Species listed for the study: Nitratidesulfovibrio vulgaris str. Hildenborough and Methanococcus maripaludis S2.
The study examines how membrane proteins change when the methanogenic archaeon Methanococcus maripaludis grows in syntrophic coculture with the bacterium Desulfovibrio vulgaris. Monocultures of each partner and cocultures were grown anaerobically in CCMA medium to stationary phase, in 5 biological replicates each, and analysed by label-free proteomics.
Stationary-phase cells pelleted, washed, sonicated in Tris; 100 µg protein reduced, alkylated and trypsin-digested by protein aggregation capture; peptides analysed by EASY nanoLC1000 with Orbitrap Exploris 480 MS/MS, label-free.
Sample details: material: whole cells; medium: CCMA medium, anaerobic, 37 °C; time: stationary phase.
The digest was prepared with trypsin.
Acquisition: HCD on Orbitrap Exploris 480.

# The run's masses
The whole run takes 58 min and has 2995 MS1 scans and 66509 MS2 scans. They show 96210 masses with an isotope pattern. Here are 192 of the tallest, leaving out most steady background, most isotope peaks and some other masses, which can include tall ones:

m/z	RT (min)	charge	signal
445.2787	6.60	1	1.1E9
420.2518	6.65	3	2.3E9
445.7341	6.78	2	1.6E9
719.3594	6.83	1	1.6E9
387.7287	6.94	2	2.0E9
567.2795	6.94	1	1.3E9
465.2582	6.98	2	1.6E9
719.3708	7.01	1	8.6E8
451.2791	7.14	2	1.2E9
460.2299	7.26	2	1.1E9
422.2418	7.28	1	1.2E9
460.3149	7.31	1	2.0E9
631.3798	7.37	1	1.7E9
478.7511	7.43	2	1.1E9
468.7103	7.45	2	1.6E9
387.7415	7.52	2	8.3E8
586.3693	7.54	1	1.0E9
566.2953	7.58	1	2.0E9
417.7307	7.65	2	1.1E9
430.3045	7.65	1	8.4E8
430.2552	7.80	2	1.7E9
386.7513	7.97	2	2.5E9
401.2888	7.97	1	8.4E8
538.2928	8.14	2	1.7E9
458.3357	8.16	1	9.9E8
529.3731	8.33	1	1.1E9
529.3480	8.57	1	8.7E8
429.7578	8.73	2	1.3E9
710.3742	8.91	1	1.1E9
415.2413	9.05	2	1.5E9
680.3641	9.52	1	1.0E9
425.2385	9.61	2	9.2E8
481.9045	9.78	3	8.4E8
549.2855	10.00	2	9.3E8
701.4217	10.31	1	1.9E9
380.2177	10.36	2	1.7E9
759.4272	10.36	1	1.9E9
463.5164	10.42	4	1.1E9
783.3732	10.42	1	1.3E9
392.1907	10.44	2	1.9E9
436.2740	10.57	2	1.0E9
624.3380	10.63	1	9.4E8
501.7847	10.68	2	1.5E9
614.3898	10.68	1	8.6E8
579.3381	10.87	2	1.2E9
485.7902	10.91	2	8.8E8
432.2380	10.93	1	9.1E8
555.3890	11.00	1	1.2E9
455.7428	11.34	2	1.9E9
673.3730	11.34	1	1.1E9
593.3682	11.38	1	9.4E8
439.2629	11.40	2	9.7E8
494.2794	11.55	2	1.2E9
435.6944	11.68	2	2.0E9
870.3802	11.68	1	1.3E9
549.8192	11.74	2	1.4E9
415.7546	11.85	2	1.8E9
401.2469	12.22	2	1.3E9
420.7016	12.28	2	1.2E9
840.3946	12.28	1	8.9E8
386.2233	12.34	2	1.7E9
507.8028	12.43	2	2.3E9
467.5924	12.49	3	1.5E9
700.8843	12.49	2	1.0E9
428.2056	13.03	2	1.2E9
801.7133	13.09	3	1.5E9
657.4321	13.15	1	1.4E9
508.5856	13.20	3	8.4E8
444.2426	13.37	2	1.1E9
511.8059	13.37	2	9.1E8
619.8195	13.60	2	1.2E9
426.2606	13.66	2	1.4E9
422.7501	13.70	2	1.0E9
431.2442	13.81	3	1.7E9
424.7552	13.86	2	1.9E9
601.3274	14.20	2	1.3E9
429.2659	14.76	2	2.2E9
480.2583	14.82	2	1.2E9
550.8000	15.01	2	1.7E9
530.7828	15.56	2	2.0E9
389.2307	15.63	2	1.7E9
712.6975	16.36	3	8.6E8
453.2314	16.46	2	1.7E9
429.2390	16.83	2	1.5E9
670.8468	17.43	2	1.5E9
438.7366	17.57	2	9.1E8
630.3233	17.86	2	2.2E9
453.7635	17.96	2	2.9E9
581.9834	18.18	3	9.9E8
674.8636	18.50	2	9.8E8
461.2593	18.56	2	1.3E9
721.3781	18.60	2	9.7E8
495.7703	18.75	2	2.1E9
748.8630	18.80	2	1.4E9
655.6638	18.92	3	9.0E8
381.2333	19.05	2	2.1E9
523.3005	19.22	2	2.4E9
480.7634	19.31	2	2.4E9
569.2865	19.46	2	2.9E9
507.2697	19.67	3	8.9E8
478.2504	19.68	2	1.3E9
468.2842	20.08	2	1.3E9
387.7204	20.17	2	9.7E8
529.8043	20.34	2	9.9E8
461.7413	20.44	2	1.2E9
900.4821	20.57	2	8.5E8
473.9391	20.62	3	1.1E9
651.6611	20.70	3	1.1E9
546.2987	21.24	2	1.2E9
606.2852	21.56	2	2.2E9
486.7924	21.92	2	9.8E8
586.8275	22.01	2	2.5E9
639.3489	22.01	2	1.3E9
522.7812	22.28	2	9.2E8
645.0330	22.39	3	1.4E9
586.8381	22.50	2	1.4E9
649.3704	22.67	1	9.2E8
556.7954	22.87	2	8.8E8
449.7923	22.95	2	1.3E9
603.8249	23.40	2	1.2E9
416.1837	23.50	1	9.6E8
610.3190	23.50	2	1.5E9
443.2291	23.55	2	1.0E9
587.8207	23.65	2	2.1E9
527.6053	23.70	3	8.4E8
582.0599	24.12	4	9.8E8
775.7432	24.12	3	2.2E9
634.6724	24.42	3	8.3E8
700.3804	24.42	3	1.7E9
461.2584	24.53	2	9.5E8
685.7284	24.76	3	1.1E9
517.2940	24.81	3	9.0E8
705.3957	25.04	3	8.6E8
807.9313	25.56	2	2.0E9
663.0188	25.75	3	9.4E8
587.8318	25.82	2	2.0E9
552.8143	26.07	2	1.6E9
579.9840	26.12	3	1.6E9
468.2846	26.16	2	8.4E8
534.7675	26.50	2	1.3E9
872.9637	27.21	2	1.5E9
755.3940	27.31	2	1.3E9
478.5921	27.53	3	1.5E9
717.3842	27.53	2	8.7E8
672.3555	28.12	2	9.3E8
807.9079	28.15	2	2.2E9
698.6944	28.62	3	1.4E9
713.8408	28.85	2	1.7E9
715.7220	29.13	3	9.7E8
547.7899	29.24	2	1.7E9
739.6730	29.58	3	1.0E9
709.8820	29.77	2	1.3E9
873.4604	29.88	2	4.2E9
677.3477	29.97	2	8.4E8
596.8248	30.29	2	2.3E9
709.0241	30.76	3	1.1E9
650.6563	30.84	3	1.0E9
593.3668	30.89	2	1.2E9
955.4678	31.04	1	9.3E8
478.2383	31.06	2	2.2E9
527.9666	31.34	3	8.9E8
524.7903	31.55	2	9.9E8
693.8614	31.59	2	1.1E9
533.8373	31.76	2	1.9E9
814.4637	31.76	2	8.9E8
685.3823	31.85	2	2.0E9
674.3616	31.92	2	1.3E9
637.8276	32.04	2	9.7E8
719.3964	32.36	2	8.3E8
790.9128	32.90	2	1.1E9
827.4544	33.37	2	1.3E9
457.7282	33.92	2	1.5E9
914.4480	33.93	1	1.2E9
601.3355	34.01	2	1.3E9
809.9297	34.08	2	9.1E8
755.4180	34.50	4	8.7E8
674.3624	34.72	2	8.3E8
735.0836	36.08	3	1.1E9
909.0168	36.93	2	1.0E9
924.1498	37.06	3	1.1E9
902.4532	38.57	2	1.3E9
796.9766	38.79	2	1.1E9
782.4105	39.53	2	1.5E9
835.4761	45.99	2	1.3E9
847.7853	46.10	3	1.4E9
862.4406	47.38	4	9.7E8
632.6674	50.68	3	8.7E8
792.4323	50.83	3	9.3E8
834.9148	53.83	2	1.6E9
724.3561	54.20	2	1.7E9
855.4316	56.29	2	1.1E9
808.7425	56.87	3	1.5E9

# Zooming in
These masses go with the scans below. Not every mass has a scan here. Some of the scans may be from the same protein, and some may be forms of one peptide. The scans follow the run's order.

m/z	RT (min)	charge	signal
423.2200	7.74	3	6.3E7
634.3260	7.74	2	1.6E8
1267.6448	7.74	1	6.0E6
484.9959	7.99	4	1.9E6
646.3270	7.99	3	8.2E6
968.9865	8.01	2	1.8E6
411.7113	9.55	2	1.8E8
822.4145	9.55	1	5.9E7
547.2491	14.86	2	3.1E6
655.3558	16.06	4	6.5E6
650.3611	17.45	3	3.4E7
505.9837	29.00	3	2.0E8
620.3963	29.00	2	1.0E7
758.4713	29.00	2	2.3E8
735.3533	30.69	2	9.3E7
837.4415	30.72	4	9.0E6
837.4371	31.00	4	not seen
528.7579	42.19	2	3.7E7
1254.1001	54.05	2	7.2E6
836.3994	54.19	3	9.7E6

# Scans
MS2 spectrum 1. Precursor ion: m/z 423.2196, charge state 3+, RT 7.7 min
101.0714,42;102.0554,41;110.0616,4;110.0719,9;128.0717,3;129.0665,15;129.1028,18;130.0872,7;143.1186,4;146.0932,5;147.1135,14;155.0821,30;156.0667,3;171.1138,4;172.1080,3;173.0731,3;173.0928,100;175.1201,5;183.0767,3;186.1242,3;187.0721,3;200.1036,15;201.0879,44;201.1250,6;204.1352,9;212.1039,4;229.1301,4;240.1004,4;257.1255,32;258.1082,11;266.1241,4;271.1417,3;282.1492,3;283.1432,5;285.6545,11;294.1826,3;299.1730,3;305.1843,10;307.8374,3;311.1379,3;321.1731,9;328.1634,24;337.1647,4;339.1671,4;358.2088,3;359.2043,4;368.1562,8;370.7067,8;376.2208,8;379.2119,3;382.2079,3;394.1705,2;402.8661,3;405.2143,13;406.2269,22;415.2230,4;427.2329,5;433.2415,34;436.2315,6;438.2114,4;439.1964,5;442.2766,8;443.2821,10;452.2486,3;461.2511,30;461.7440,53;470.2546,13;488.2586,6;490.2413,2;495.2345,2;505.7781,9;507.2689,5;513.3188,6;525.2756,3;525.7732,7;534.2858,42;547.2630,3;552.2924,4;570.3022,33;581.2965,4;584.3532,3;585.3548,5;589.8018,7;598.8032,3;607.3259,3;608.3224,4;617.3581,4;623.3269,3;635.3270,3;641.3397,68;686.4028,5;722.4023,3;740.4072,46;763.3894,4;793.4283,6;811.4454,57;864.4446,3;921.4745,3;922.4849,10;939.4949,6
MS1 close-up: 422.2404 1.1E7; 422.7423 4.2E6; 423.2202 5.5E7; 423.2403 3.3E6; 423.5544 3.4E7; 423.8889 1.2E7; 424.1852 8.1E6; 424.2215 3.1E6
ID: AEGAQAVAHGATGK
Probability: 0.99
Peak assignments: immonium Q 101.0714, immonium E 102.0554, immonium H 110.0719, internal-GA 129.0665, y1-H2O 129.1028, y1-NH3 130.0872, internal-AV-CO 143.1186, y1 147.1135, internal-AV 171.1138, internal-AQ-CO 172.1080, a2 173.0928, b2-H2O 183.0767, y2-H2O 186.1242, internal-EG 187.0721, internal-AQ 200.1036, b2 201.0879, y2 204.1352, b3-H2O 240.1004, internal-GAQ 257.1255, b3 258.1082, internal-AHG 266.1241, internal-AQA 271.1417, y6++ 285.6545, internal-QAV 299.1730, y3 305.1843, b4-H2O 311.1379, y7++ 321.1731, internal-GAQA 328.1634, internal-AHGA 337.1647, y4-H2O 358.2088, y8++ 370.7067, y4 376.2208, internal-AVAH 379.2119, y9++ 406.2269, y5 433.2415, b5-H2O 439.1964, y10-H2O++ 461.2511, y10-NH3++ 461.7440, y10++ 470.2546, y11++ 505.7781, y12-H2O++ 525.2756, y12-NH3++ 525.7732, y12++ 534.2858, y6-H2O 552.2924, y6 570.3022, y13-H2O++ 589.8018, y13++ 598.8032, y7-H2O 623.3269, y7 641.3397, y8-H2O 722.4023, y8 740.4072, y9-H2O 793.4283, y9 811.4454, y10-NH3 922.4849

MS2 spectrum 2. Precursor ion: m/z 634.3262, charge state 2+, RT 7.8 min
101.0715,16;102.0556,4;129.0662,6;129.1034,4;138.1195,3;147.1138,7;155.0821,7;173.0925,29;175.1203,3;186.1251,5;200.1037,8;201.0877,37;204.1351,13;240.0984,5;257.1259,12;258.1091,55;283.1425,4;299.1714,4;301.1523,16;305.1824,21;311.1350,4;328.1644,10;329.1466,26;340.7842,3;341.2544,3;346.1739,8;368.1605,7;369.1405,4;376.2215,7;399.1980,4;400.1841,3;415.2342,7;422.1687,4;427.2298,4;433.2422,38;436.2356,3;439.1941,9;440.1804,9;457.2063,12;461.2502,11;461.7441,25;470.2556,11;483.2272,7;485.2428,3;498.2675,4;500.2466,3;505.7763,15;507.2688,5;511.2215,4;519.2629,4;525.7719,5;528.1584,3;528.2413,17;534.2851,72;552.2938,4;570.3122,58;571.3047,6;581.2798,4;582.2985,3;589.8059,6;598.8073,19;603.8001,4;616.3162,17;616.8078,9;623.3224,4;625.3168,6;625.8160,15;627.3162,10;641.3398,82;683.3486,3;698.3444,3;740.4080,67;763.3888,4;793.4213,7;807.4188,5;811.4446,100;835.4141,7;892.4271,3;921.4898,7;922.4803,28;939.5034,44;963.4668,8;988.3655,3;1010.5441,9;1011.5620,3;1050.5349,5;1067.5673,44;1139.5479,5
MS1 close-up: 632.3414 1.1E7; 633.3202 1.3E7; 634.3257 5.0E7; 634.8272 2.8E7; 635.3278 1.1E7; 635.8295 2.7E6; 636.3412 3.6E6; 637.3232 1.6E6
Same neutral mass as scan 1, at another charge and at about the same time. The peaks in common include scan 1's y5, y7, y8, y9, y10++, y11++, y12++ and y13++.
ID: AEGAQAVAHGATGK
Probability: 0.99
Peak assignments: immonium Q 101.0715, immonium E 102.0556, internal-GA 129.0662, y1-H2O 129.1034, y1 147.1138, a2 173.0925, y2-H2O 186.1251, internal-AQ 200.1037, b2 201.0877, y2 204.1351, b3-H2O 240.0984, internal-GAQ 257.1259, b3 258.1091, internal-QAV 299.1714, a4 301.1523, y3 305.1824, b4-H2O 311.1350, internal-GAQA 328.1644, b4 329.1466, y4 376.2215, y5-H2O 415.2342, y5 433.2422, b5-H2O 439.1941, b5-NH3 440.1804, b5 457.2063, y10-H2O++ 461.2502, y10-NH3++ 461.7441, y10++ 470.2556, a6 500.2466, y11++ 505.7763, b6-NH3 511.2215, y12-NH3++ 525.7719, b6 528.2413, y12++ 534.2851, y6-H2O 552.2938, y13-H2O++ 589.8059, y13++ 598.8073, y7-H2O 623.3224, precursor-H2O++ 625.3168, precursor-NH3++ 625.8160, b7 627.3162, y7 641.3398, b8 698.3444, y8 740.4080, a9 807.4188, y9 811.4446, b9 835.4141, b10 892.4271, y10-H2O 921.4898, y10-NH3 922.4803, y10 939.5034, b11 963.4668, y11 1010.5441, y12-NH3 1050.5349, y12 1067.5673

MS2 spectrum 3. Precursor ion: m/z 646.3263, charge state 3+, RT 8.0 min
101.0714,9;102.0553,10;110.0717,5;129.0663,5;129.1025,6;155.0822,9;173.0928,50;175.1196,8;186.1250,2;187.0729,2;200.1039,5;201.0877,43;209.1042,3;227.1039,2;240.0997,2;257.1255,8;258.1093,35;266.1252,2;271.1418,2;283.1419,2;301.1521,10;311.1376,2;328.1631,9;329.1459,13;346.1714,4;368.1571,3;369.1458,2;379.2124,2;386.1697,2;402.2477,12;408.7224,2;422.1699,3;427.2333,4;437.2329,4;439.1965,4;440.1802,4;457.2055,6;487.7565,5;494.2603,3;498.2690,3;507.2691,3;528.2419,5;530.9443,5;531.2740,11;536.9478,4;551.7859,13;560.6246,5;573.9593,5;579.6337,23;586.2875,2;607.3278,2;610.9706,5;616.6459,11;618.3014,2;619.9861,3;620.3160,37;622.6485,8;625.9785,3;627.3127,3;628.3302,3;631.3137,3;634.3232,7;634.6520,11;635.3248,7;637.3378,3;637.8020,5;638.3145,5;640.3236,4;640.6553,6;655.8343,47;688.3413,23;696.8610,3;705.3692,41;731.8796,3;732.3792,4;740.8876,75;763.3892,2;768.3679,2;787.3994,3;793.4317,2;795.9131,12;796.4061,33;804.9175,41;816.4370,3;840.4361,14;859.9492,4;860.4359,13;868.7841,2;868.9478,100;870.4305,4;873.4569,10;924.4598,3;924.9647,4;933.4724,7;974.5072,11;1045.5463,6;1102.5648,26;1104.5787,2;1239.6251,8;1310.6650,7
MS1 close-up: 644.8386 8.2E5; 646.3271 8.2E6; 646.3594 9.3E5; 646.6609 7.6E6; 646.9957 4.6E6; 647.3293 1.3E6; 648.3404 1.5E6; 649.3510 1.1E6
Compared with scan 2, the neutral mass is about 669.32 Da heavier. Shared peaks include scan 2's b2, b3, b4, b5, b6 and b7. Moved by the same mass: that scan's y1 to 816.4370 (y7 here), y2 to 873.4569 (y8 here), y3 to 974.5072 (y9 here), y4 to 1045.5463 (y10 here), y5 to 1102.5648 (y11 here).
ID: AEGAQAVAHGATGKGNDQVR
Probability: 0.99
Peak assignments: immonium Q 101.0714, immonium E 102.0553, immonium H 110.0717, internal-GA 129.0663, a2 173.0928, y1 175.1196, internal-GK 186.1250, internal-EG 187.0729, internal-AQ 200.1039, b2 201.0877, internal-AH 209.1042, b3-H2O 240.0997, internal-GAQ 257.1255, b3 258.1093, internal-AHG 266.1252, internal-AQA 271.1418, a4 301.1521, b4-H2O 311.1376, internal-GAQA 328.1631, b4 329.1459, internal-AVAH 379.2124, internal-EGAQ 386.1697, y3 402.2477, y7++ 408.7224, y8++ 437.2329, b5-H2O 439.1965, b5-NH3 440.1802, b5 457.2055, y9++ 487.7565, b6 528.2419, y11++ 551.7859, y17+++ 560.6246, y18+++ 579.6337, y12++ 620.3160, y19+++ 622.6485, b7 627.3127, y5 631.3137, precursor-H2O+++ 640.3236, precursor-NH3+++ 640.6553, y13++ 655.8343, y6 688.3413, y14-NH3++ 696.8610, y14++ 705.3692, y15-H2O++ 731.8796, y15-NH3++ 732.3792, y15++ 740.8876, b17++ 768.3679, y16-H2O++ 795.9131, y16-NH3++ 796.4061, y16++ 804.9175, y7 816.4370, y17++ 840.4361, y18-H2O++ 859.9492, y18-NH3++ 860.4359, y18++ 868.9478, y8 873.4569, y19-H2O++ 924.4598, y19-H2O++ isotope 924.9647, y19++ 933.4724, y9 974.5072, y10 1045.5463, y11 1102.5648, y12 1239.6251, y13 1310.6650

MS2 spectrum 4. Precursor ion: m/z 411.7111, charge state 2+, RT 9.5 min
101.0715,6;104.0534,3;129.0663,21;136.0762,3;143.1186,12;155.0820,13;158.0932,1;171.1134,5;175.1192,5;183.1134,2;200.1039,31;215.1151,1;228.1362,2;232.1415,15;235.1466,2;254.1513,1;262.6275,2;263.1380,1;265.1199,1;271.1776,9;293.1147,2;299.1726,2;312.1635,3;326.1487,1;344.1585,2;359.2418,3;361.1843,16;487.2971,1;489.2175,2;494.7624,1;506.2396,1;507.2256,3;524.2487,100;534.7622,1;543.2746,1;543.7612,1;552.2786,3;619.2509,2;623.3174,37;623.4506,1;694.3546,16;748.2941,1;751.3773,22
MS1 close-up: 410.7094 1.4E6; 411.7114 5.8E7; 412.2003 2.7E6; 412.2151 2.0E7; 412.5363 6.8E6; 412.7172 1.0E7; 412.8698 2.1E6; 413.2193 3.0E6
ID: AGAVYEGR
Probability: 0.99
Peak assignments: a2 101.0715, b2 129.0663, immonium Y 136.0762, internal-AV-CO 143.1186, y1-NH3 158.0932, internal-AV 171.1134, y1 175.1192, b3 200.1039, y2-NH3 215.1151, internal-GAV 228.1362, y2 232.1415, internal-VY-CO 235.1466, y4++ 262.6275, internal-VY 263.1380, internal-YE-CO 265.1199, a4 271.1776, internal-YE 293.1147, b4 299.1726, y5++ 312.1635, y3-NH3 344.1585, y3 361.1843, y4-H2O 506.2396, y4-NH3 507.2256, y4 524.2487, y5 623.3174, y6 694.3546, y7 751.3773
Another precursor seems to contribute: MDRSEEQAIR/3 at m/z 412.20, with y3 359.2418, y4 487.2971, b5 619.2509, b6 748.2941

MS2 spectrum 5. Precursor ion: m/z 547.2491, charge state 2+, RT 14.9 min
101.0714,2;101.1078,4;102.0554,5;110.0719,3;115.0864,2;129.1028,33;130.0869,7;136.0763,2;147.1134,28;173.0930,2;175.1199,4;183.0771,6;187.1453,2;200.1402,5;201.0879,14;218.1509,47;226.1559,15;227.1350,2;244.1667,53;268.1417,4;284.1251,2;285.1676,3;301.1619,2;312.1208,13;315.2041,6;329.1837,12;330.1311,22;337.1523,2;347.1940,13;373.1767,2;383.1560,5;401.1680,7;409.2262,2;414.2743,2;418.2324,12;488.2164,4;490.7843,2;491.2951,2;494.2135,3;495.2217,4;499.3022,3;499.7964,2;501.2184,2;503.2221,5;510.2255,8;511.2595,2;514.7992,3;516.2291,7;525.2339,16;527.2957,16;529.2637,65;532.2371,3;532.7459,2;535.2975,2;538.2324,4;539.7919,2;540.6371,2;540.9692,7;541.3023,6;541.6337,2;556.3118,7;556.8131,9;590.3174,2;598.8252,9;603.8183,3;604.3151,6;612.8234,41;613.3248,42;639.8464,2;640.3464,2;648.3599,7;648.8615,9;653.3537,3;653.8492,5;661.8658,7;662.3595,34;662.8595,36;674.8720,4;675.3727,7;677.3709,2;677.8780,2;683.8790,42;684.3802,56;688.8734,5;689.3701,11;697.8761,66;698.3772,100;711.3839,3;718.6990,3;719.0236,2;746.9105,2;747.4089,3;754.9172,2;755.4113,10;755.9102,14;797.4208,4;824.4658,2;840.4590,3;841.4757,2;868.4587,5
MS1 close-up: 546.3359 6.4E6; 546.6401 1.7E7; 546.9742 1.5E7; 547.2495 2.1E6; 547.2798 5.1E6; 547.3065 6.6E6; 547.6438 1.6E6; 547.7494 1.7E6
ID: unidentified

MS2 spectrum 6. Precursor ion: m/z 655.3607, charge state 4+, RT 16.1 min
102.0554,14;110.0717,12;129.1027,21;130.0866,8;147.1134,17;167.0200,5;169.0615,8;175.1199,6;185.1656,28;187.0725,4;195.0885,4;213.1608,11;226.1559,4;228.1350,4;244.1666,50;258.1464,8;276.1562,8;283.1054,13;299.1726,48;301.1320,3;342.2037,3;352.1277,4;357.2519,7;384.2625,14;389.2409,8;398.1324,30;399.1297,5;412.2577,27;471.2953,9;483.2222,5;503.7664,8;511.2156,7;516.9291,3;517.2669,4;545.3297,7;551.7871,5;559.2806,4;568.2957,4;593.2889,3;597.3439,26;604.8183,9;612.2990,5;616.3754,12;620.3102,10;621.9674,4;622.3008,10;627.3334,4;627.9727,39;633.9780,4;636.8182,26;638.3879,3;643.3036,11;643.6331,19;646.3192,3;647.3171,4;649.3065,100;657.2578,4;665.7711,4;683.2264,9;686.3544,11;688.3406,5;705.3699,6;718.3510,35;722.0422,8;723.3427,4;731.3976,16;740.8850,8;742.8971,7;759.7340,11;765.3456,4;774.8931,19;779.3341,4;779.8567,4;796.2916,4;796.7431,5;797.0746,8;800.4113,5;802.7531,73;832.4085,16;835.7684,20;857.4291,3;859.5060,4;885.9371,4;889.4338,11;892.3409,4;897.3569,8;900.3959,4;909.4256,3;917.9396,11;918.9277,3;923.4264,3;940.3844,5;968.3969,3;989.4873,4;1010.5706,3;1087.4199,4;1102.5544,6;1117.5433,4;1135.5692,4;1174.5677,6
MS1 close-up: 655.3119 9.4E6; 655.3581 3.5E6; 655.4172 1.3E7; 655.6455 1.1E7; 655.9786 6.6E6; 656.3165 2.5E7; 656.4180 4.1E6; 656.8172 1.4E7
Compared with scan 3, this peptide measures about 681.46 Da heavier. Recurring here: scan 3's y1, y6, y11, y11++, y12++, y14++ and y15++.
ID: LVEIARAEGAQAVAHGATGKGNDQVR
Probability: 0.90
Peak assignments: immonium E 102.0554, immonium H 110.0717, y1 175.1199, a2 185.1656, b2 213.1608, internal-QAV 299.1726, b3 342.2037, y4 517.2669, y11++ 551.7871, y12++ 620.3102, y20+++ 646.3192, y13-NH3++ 647.3171, y6 688.3406, y14++ 705.3699, y22+++ 722.0422, y15++ 740.8850, y23+++ 759.7340, y24+++ 802.7531, y25+++ 835.7684, b10 1010.5706, y11 1102.5544
Another precursor seems to contribute: EGNDLYHEM[Oxidation]KDAGVLEK/3 at m/z 655.31, with y1 147.1134, b2 187.0725, y2 276.1562, y3 389.2409, y5 545.3297, y7 731.3976, y10 1135.5692

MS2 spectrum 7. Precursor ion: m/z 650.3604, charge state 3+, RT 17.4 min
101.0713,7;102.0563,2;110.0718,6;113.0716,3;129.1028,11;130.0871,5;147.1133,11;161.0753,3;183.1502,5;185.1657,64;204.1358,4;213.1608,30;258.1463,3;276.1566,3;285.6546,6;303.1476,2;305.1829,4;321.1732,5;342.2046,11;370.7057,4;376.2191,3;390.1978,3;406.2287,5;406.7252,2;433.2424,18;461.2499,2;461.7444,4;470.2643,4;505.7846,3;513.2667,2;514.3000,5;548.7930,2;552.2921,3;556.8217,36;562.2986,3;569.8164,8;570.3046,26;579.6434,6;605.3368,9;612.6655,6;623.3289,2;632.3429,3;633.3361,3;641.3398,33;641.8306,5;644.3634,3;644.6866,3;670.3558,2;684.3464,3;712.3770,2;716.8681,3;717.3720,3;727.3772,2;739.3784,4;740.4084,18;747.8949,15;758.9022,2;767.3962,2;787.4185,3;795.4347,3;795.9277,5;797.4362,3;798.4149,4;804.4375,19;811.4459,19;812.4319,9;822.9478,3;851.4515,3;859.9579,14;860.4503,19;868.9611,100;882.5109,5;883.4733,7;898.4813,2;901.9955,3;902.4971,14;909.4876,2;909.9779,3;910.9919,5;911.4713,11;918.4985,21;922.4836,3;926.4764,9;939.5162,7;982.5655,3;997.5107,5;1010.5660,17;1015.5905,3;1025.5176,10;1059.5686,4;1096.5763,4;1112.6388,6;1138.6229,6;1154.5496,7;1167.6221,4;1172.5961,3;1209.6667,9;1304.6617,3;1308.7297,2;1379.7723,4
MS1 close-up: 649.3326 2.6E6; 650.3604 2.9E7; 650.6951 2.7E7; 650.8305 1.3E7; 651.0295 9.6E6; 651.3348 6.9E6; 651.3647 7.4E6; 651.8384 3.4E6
Compared with scan 6, the neutral mass is about 669.35 Da lighter. Recurring here: scan 6's b2, b3 and b10. Shifted by that mass, divided by the ion's charge: that scan's y24+++ to 579.6434 (y18+++ here), y25+++ to 612.6655 (y19+++ here).
ID: LVEIARAEGAQAVAHGATGK
Probability: 0.99
Peak assignments: immonium Q 101.0713, immonium E 102.0563, immonium H 110.0718, y1-H2O 129.1028, y1-NH3 130.0871, y1 147.1133, a2 185.1657, y2 204.1358, b2 213.1608, y6++ 285.6546, y3 305.1829, y7++ 321.1732, b3 342.2046, y8++ 370.7057, y4 376.2191, y9++ 406.2287, y5 433.2424, y10-H2O++ 461.2499, b9++ 470.2643, b10++ 505.7846, y6-H2O 552.2921, b11++ 569.8164, y6 570.3046, y18+++ 579.6434, b12++ 605.3368, y19+++ 612.6655, y7-H2O 623.3289, y7 641.3398, precursor-H2O+++ 644.3634, precursor-NH3+++ 644.6866, y15++ 712.3770, y16-NH3++ 739.3784, y8 740.4084, y16++ 747.8949, b16++ 787.4185, y17-H2O++ 795.4347, y17-NH3++ 795.9277, y17++ 804.4375, y9 811.4459, b17++ 822.9478, y18-H2O++ 859.9579, y18-NH3++ 860.4503, y18++ 868.9611, b8 882.5109, b19++ 901.9955, y19-H2O++ 909.4876, y19-NH3++ 909.9779, y19++ 918.4985, a10 982.5655, b10 1010.5660, b11 1138.6229, b12 1209.6667, b13 1308.7297, b14 1379.7723
Another precursor seems to contribute: YRLEYSVNEK/2 at m/z 650.83, with y2 276.1566, y3 390.1978, b4 562.2986, b7 911.4713, b9 1154.5496

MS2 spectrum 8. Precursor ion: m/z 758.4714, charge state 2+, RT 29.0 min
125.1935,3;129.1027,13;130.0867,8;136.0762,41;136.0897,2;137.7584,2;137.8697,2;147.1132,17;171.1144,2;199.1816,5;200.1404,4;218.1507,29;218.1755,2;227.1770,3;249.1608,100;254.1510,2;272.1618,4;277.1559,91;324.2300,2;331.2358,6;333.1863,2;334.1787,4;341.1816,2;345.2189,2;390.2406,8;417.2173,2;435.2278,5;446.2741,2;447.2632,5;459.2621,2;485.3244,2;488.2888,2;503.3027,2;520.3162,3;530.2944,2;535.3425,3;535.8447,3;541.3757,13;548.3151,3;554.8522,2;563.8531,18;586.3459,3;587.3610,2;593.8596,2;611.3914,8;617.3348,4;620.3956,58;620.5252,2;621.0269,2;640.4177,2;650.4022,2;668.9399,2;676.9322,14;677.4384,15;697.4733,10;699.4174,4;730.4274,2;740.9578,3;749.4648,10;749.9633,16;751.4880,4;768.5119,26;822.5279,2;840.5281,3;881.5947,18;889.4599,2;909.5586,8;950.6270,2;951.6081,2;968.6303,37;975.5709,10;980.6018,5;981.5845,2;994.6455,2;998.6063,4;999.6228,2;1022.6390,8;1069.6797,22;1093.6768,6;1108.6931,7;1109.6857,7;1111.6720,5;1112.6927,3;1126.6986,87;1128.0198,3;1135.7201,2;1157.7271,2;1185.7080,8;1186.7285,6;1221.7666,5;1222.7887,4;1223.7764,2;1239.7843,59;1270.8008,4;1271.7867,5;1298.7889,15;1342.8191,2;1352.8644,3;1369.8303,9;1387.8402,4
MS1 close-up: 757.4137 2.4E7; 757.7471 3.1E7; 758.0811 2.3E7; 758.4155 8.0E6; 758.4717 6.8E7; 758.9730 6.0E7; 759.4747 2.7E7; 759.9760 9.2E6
ID: YLLGTSIARPLIAK
Probability: 0.99
Peak assignments: y1-H2O 129.1027, y1-NH3 130.0867, immonium Y 136.0762, y1 147.1132, internal-LG 171.1144, internal-LL-CO 199.1816, y2-H2O 200.1404, y2 218.1507, internal-LL 227.1770, a2 249.1608, internal-LGT-H2O 254.1510, internal-LGT 272.1618, b2 277.1559, internal-PLI 324.2300, y3 331.2358, b3 390.2406, b4 447.2632, b9++ 488.2888, a5 520.3162, b5-H2O 530.2944, y10++ 535.3425, y10++ isotope 535.8447, y5 541.3757, b5 548.3151, y11-H2O++ 554.8522, y11++ 563.8531, y12-H2O++ 611.3914, b6-H2O 617.3348, y12++ 620.3956, y13++ 676.9322, y13++ isotope 677.4384, y6 697.4733, precursor-H2O++ 749.4648, precursor-NH3++ 749.9633, y7-NH3 751.4880, y7 768.5119, y8 881.5947, y9-H2O 950.6270, y9-NH3 951.6081, y9 968.6303, b9 975.5709, y10 1069.6797, y11-H2O 1108.6931, y11-NH3 1109.6857, y11 1126.6986, b11 1185.7080, y12-H2O 1221.7666, y12 1239.7843, a12 1270.8008, b12 1298.7889, y13 1352.8644, b13 1369.8303

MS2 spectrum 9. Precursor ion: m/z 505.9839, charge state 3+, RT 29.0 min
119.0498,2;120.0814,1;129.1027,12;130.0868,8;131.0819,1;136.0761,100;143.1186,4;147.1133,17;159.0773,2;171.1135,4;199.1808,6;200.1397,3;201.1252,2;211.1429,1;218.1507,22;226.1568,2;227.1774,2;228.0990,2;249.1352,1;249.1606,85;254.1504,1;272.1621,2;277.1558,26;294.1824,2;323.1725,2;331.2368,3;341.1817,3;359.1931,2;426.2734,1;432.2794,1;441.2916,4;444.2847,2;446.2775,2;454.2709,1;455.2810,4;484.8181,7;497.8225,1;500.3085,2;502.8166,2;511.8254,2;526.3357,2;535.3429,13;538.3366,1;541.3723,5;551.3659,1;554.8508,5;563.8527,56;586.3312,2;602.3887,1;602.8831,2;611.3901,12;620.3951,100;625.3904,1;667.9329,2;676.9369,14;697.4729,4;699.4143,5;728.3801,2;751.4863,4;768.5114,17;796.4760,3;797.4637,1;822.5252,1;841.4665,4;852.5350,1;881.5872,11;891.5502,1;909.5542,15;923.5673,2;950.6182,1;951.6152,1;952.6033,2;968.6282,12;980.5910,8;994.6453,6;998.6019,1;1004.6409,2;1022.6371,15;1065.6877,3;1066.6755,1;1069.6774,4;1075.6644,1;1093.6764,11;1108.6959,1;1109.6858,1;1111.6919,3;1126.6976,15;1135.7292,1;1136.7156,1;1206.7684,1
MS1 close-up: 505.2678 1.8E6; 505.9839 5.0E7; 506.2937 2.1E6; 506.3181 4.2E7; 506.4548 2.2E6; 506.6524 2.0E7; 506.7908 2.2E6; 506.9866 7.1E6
Same neutral mass as scan 8, at another charge and at about the same time. Recurring here: that scan's y7, y9, y10, y10++, y11, y11++, y12++ and y13++.
ID: YLLGTSIARPLIAK
Probability: 0.99
Peak assignments: y1-H2O 129.1027, y1-NH3 130.0868, internal-GT-CO 131.0819, immonium Y 136.0761, internal-LG-CO 143.1186, y1 147.1133, internal-GT 159.0773, internal-LG 171.1135, internal-LL-CO 199.1808, y2-H2O 200.1397, y2-NH3 201.1252, internal-PL 211.1429, y2 218.1507, internal-LL 227.1774, a2 249.1606, internal-LGT-H2O 254.1504, internal-LGT 272.1621, b2 277.1558, y3 331.2368, internal-LGTS 359.1931, y9++ 484.8181, precursor-NH3+++ 500.3085, y10-H2O++ 526.3357, y10++ 535.3429, y5 541.3723, y11-H2O++ 554.8508, y11++ 563.8527, y12-H2O++ 611.3901, y12++ 620.3951, y13-H2O++ 667.9329, y13++ 676.9369, y6 697.4729, y7-NH3 751.4863, y7 768.5114, y9-H2O 950.6182, y9 968.6282, y10 1069.6774, y11-H2O 1108.6959, y11 1126.6976

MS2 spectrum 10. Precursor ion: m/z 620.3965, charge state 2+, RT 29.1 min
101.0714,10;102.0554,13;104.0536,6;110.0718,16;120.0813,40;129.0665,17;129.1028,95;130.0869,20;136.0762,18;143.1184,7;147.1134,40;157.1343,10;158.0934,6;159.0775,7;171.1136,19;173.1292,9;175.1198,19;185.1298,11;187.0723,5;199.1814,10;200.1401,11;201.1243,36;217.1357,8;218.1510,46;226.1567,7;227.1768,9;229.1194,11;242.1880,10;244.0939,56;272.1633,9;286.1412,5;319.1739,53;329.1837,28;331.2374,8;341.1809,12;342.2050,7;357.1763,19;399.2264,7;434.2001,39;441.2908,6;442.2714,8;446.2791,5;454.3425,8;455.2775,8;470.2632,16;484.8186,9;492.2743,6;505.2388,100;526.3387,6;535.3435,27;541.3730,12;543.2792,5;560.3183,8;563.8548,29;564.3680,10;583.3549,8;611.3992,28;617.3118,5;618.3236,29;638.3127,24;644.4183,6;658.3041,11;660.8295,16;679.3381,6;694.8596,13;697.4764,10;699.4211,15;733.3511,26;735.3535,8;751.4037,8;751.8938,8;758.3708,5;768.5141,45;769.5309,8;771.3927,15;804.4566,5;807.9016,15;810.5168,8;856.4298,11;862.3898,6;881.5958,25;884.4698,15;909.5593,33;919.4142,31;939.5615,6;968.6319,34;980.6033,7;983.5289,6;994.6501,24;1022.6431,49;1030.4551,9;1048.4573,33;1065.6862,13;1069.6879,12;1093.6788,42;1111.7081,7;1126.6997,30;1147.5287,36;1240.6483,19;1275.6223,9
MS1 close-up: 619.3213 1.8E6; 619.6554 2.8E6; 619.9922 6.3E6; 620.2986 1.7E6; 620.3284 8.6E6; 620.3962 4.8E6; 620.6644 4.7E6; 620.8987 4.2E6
Compared with scan 8, this peptide measures about 276.15 Da lighter. The two peak together, so the shorter may have broken off the longer in the ion source. The peaks in common include that scan's y6, y7, y8, y9, y10, y10++, y11 and y11++. Moved by the same mass: scan 8's b4 to 171.1136 (b2 here), b5 to 272.1633 (b3 here), b9 to 699.4211 (b7 here), b11 to 909.5593 (b9 here), b12 to 1022.6431 (b10 here).
ID: LGTSIARPLIAK
Probability: 0.99
Peak assignments: y1-H2O 129.1028, y1-NH3 130.0869, a2 143.1184, y1 147.1134, b2 171.1136, y2-H2O 200.1401, y2-NH3 201.1243, y2 218.1510, b3 272.1633, y3 331.2374, b4-H2O 341.1809, b9-H2O++ 446.2791, b9++ 455.2775, y9++ 484.8186, y10-H2O++ 526.3387, y10++ 535.3435, y5 541.3730, y11++ 563.8548, precursor-H2O++ 611.3992, y6 697.4764, b7 699.4211, y7 768.5141, y8 881.5958, b9 909.5593, y9 968.6319, a10 994.6501, b10 1022.6431, a11 1065.6862, y10 1069.6879, b11 1093.6788, y11 1126.6997

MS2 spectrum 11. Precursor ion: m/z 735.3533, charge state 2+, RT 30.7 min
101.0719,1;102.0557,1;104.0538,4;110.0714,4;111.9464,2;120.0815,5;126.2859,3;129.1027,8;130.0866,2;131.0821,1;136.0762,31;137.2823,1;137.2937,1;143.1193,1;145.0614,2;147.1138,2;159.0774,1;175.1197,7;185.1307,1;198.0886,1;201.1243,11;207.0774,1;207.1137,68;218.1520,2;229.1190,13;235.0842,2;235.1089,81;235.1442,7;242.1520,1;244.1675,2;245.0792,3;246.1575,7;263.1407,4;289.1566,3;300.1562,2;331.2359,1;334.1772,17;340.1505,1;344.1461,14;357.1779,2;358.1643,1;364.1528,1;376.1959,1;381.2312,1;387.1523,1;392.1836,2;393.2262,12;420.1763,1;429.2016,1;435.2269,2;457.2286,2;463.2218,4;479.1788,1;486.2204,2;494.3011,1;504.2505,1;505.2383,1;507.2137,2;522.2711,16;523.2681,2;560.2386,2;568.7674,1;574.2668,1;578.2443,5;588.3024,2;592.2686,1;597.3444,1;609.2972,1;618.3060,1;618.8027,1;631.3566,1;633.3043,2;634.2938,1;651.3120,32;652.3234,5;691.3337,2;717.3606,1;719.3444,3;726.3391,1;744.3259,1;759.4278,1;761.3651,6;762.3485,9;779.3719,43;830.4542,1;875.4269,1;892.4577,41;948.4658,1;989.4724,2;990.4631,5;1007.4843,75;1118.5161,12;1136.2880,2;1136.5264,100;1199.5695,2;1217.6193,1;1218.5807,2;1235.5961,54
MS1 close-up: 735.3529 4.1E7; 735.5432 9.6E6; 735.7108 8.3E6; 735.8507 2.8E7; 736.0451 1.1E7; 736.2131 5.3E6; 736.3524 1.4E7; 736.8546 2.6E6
ID: AYVEDLQEEFAR
Probability: 0.99
Peak assignments: immonium Q 101.0719, immonium E 102.0557, immonium F 120.0815, immonium Y 136.0762, y1 175.1197, internal-VE-CO 201.1243, a2 207.1137, internal-VE 229.1190, b2 235.1089, internal-YV-CO 235.1442, internal-LQ 242.1520, internal-ED 245.0792, y2 246.1575, internal-YV 263.1407, b3 334.1772, internal-EDL-H2O 340.1505, internal-VED 344.1461, internal-DLQ 357.1779, internal-EDL 358.1643, y3-NH3 376.1959, internal-QEE 387.1523, internal-YVE 392.1836, y3 393.2262, a4 435.2269, internal-VEDL 457.2286, b4 463.2218, internal-EDLQ 486.2204, y8++ 504.2505, y4-NH3 505.2383, internal-YVED 507.2137, y4 522.2711, b5-H2O 560.2386, y9++ 568.7674, b5 578.2443, y10-H2O++ 609.2972, y10++ 618.3060, y10++ isotope 618.8027, y5-H2O 633.3043, y5 651.3120, b6 691.3337, y6-H2O 761.3651, y6-NH3 762.3485, y6 779.3719, y7-NH3 875.4269, y7 892.4577, y8-H2O 989.4724, y8-NH3 990.4631, y8 1007.4843, y9-H2O 1118.5161, y9 1136.5264, y10-NH3 1218.5807, y10 1235.5961

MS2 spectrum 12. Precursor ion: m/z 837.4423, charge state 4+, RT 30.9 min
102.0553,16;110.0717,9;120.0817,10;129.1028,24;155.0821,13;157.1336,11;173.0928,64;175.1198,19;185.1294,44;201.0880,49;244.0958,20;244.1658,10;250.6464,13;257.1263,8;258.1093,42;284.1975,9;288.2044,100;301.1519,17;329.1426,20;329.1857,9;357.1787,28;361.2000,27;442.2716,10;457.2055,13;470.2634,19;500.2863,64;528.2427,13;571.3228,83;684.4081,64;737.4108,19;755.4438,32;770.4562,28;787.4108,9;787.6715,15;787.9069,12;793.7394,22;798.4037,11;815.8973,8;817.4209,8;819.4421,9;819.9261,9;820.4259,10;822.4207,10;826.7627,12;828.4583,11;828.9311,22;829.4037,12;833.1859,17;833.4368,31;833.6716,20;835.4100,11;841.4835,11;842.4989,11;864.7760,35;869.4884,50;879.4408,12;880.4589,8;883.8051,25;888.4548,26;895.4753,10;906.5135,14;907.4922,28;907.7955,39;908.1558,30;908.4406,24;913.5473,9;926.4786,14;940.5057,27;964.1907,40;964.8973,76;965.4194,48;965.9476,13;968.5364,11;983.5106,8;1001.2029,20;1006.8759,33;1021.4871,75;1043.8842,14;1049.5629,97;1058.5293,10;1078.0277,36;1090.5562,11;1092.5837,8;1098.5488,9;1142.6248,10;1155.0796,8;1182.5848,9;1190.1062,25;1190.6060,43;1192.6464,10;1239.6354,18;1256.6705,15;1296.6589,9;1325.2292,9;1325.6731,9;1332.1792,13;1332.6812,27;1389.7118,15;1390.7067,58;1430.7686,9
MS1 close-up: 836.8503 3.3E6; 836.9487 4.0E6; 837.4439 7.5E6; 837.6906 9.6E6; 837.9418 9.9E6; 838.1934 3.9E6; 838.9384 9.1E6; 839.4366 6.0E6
Relative to scan 3, this peptide measures about 1409.78 Da heavier. Recurring here: that scan's b2, b3, b4, b5, b6 and y1. Shifted by that mass, divided by the ion's charge: that scan's y9++ to 1192.6464 (y22++ here), y11++ to 1256.6705 (y24++ here), y19+++ to 1092.5837 (y32+++ here).
ID: AEGAQAVAHGATGKGNDQVRFELAVNALAPDLR
Probability: 0.99
Peak assignments: immonium E 102.0553, immonium H 110.0717, immonium F 120.0817, internal-LA-CO 157.1336, a2 173.0928, y1 175.1198, internal-LA 185.1294, b2 201.0880, y4++ 250.6464, internal-GAQ 257.1263, b3 258.1093, internal-LAV 284.1975, y2 288.2044, a4 301.1519, b4 329.1426, b5 457.2055, y4 500.2863, b6 528.2427, y5 571.3228, y6 684.4081, y7 755.4438, b24+++ 793.7394, b25+++ 826.7627, precursor-NH3++++ 833.1859, precursor-NH3++++ isotope 833.4368, b9 835.4100, b26+++ 864.7760, y8 869.4884, y25+++ 883.8051, b27+++ 888.4548, y16++ 906.5135, y26+++ 907.4922, y27+++ 940.5057, y28+++ 964.1907, y29+++ 1006.8759, y19++ 1049.5629, y32+++ 1092.5837, b24++ 1190.1062, b24++ isotope 1190.6060, y22++ 1192.6464, b25++ 1239.6354, y24++ 1256.6705, b26++ 1296.6589, b27++ 1332.1792, b27++ isotope 1332.6812
Another precursor seems to contribute: GGEIIINGNAENYVGSAYRGDWR/3 at m/z 837.74, with b3 244.0958, b4 357.1787, y2 361.2000, b5 470.2634, b12 1182.5848

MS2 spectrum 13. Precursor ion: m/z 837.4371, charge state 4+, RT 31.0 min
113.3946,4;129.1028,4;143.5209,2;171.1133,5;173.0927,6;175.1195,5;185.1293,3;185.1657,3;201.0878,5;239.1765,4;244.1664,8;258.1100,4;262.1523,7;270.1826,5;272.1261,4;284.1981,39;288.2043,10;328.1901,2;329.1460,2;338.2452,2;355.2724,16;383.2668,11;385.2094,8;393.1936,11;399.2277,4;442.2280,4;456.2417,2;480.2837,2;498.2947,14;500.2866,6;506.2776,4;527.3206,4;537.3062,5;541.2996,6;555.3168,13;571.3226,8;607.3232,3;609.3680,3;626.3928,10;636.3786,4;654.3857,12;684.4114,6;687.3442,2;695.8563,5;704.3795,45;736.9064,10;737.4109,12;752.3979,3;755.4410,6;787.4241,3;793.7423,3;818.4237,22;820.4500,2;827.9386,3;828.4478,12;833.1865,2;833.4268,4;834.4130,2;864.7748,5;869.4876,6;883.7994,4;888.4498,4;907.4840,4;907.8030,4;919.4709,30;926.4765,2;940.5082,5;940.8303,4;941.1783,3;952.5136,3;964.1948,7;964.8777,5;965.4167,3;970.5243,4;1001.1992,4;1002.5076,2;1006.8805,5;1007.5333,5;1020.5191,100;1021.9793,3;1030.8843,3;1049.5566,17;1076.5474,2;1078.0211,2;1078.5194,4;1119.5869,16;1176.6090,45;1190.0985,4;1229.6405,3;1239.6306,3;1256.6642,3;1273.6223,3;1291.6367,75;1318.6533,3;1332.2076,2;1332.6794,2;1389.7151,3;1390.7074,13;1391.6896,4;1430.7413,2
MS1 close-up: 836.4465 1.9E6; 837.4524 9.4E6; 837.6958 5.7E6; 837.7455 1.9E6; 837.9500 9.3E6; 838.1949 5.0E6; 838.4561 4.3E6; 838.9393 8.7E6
Same precursor as scan 12 and at about the same time. Recurring here: scan 12's y8, y19++, y24++, y25+++, y26+++, y27+++, y28+++ and y29+++.
ID: AEGAQAVAHGATGKGNDQVRFELAVNALAPDLR
Probability: 0.90
Peak assignments: a2 173.0927, y1 175.1195, b2 201.0878, b3 258.1100, y2 288.2043, b4 329.1460, y4 500.2866, y5 571.3226, y6 684.4114, y7 755.4410, y31++++ 787.4241, b24+++ 793.7423, precursor-NH3++++ 833.1865, b26+++ 864.7748, y8 869.4876, y25+++ 883.7994, b27+++ 888.4498, y26+++ 907.4840, y27+++ 940.5082, y28+++ 964.1948, y29+++ 1006.8805, b31+++ 1020.5191, y19++ 1049.5566, b24++ 1190.0985, b25++ 1239.6306, y24++ 1256.6642
Another precursor seems to contribute: LGLVDGVTTNPTLMSR/2 at m/z 837.45, with b2 171.1133, y2 262.1523, b3 284.1981, b4 383.2668, y3 393.1936, b5 498.2947, y4 506.2776, b6 555.3168, y5 607.3232, b7 654.3857, y6 704.3795, y7 818.4237, y8 919.4709, b10 970.5243, y10 1119.5869, y11 1176.6090, y12 1291.6367, y13 1390.7074

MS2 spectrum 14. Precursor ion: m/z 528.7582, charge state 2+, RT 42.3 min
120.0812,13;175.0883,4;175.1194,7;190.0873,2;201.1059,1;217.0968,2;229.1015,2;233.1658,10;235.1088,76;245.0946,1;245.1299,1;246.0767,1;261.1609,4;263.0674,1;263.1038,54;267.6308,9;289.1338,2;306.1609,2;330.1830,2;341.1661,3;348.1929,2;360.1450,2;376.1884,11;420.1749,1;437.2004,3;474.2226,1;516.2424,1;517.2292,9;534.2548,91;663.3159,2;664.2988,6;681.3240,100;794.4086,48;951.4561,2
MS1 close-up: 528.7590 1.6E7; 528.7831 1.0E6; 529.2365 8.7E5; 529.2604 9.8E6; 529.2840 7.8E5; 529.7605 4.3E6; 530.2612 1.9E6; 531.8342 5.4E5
ID: DFIFPMMR
Probability: 0.99
Peak assignments: immonium F 120.0812, y1 175.1194, internal-PM-CO 201.1059, internal-PM 229.1015, internal-FI-CO 233.1658, a2 235.1088, b2-H2O 245.0946, internal-FP 245.1299, internal-FI 261.1609, b2 263.1038, y4++ 267.6308, y2-NH3 289.1338, y2 306.1609, y5++ 341.1661, a3 348.1929, internal-PMM 360.1450, b3 376.1884, y3-NH3 420.1749, y3 437.2004, y4-H2O 516.2424, y4-NH3 517.2292, y4 534.2548, y5-NH3 664.2988, y5 681.3240, y6 794.4086

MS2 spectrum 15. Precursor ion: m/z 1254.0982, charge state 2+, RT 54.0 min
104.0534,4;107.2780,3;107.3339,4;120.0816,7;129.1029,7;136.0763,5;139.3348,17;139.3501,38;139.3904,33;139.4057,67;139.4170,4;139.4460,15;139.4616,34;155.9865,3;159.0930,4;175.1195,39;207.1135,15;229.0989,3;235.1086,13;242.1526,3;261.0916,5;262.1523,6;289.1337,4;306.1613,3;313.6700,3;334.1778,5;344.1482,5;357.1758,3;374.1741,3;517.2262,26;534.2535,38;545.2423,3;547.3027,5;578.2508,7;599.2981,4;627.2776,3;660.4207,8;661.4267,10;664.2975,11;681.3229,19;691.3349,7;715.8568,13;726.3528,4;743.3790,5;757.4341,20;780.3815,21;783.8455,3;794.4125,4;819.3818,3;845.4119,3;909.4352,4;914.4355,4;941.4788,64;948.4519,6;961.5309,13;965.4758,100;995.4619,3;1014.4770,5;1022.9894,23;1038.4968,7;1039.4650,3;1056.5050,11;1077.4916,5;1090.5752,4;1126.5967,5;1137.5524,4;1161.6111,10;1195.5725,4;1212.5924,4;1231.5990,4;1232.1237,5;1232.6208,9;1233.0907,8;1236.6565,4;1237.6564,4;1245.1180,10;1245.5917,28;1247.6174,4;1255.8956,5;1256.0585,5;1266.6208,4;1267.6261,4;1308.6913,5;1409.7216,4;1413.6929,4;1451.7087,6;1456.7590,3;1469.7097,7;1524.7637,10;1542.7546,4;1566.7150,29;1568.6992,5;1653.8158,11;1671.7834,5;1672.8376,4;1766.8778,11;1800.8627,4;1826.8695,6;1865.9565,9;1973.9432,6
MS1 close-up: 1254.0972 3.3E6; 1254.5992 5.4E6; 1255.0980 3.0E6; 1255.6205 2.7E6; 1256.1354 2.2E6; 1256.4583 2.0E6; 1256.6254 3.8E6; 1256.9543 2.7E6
Relative to scan 11, the neutral mass is about 1037.49 Da heavier. Recurring here: scan 11's b2, b3, b5, b6 and y1. Shifted by that mass, divided by the ion's charge: scan 11's y8++ to 1022.9894 (y16++ here).
ID: AYVEDLQEEFARDFIFPMMR
Probability: 0.99
Peak assignments: immonium M 104.0534, immonium F 120.0816, immonium Y 136.0763, y1 175.1195, a2 207.1135, b2 235.1086, internal-LQ 242.1526, y2-NH3 289.1337, y2 306.1613, b3 334.1778, internal-VED 344.1482, internal-DLQ 357.1758, y4-NH3 517.2262, y4 534.2535, b5 578.2508, y5-NH3 664.2975, y5 681.3229, b6 691.3349, y11++ 715.8568, b12++ 726.3528, y12++ 780.3815, y6 794.4125, b7 819.3818, y7 941.4788, y15++ 965.4758, y16-NH3++ 1014.4770, y16++ 1022.9894, y8-H2O 1038.4968, y8-NH3 1039.4650, y8 1056.5050, b9 1077.4916, y9-NH3 1195.5725, y9 1212.5924, precursor-NH3++ 1245.5917, y10-NH3 1266.6208, y10-NH3 isotope 1267.6261, y11-NH3 1413.6929, b12 1451.7087, b13 1566.7150, y13-NH3 1671.7834, b15 1826.8695, b16 1973.9432

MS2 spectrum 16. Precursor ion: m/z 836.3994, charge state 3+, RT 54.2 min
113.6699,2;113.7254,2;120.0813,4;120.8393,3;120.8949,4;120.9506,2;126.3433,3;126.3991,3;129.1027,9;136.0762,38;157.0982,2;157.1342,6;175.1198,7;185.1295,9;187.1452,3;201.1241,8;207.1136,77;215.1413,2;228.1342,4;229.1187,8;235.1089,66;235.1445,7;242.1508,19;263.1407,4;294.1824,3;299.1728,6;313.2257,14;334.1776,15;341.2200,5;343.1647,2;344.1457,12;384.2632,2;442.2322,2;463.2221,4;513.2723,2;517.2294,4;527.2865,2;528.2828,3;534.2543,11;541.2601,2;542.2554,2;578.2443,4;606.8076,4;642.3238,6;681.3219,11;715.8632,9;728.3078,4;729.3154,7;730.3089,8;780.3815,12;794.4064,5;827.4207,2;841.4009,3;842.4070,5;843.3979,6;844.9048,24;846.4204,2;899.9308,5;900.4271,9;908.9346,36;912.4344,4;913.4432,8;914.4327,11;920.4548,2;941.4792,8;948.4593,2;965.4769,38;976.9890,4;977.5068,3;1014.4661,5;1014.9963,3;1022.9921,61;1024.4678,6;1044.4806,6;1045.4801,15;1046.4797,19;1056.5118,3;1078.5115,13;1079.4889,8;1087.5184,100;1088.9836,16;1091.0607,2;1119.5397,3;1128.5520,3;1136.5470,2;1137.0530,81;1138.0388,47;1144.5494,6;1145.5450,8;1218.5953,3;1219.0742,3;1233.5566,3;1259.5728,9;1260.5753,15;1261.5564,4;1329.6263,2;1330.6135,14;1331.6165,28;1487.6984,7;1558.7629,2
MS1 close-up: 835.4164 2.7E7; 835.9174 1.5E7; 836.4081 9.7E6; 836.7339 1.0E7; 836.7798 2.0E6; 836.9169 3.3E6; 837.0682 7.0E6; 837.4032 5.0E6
The same neutral mass as scan 15, at another charge and at about the same time. Shared peaks include that scan's y5, y6, y7, y8, y11++, y12++, y15++ and y16++.
ID: AYVEDLQEEFARDFIFPMMR
Probability: 0.99
Peak assignments: immonium F 120.0813, immonium Y 136.0762, y1 175.1198, internal-VE-CO 201.1241, a2 207.1136, internal-VE 229.1187, b2 235.1089, internal-YV-CO 235.1445, internal-YV 263.1407, b3 334.1776, internal-VED 344.1457, b4 463.2221, y4-NH3 517.2294, y4 534.2543, b5 578.2443, y9++ 606.8076, y10++ 642.3238, y5 681.3219, y11++ 715.8632, y12++ 780.3815, y6 794.4064, y13++ 844.9048, y14-H2O++ 899.9308, y14-NH3++ 900.4271, y14++ 908.9346, y7 941.4792, y15++ 965.4769, y16-NH3++ 1014.4661, y16++ 1022.9921, y8 1056.5118, y17-H2O++ 1078.5115, y17++ 1087.5184, y18++ 1137.0530, y19++ 1218.5953
Another precursor seems to contribute: IAGVADVMALGMDMFK/2 at m/z 834.92, with b2 185.1295, b3 242.1508, y2 294.1824, b4 341.2200, b6 527.2865, y7 841.4009, y8 912.4344

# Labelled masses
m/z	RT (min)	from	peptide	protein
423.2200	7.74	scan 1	AEGAQAVAHGATGK	argG
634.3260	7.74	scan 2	AEGAQAVAHGATGK	argG
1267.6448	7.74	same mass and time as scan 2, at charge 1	AEGAQAVAHGATGK	argG
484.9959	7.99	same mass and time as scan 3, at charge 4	AEGAQAVAHGATGKGNDQVR	argG
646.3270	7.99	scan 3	AEGAQAVAHGATGKGNDQVR	argG
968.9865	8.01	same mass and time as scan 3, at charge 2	AEGAQAVAHGATGKGNDQVR	argG
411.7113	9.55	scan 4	AGAVYEGR	argG
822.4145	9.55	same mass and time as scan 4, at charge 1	AGAVYEGR	argG
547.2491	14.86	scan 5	unknown	-
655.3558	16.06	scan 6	LVEIARAEGAQAVAHGATGKGNDQVR	argG
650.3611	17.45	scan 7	LVEIARAEGAQAVAHGATGK	argG
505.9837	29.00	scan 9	YLLGTSIARPLIAK	argG
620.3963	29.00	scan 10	LGTSIARPLIAK	argG
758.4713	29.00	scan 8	YLLGTSIARPLIAK	argG
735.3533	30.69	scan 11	AYVEDLQEEFAR	argG
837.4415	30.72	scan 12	AEGAQAVAHGATGKGNDQVRFELAVNALAPDLR	argG
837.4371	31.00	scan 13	AEGAQAVAHGATGKGNDQVRFELAVNALAPDLR	argG
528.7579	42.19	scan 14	DFIFPMMR	argG
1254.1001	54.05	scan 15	AYVEDLQEEFARDFIFPMMR	argG
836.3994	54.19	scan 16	AYVEDLQEEFARDFIFPMMR	argG

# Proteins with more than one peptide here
- Scans 1, 2, 3, 4, 6, 7, 8, 9, 10, 11, 12, 13, 14, 15 and 16: 11 peptides of Argininosuccinate synthase (argG, P61522, Nitratidesulfovibrio vulgaris). These scans cover residues 60-101 and 103-141 of its 396 residues.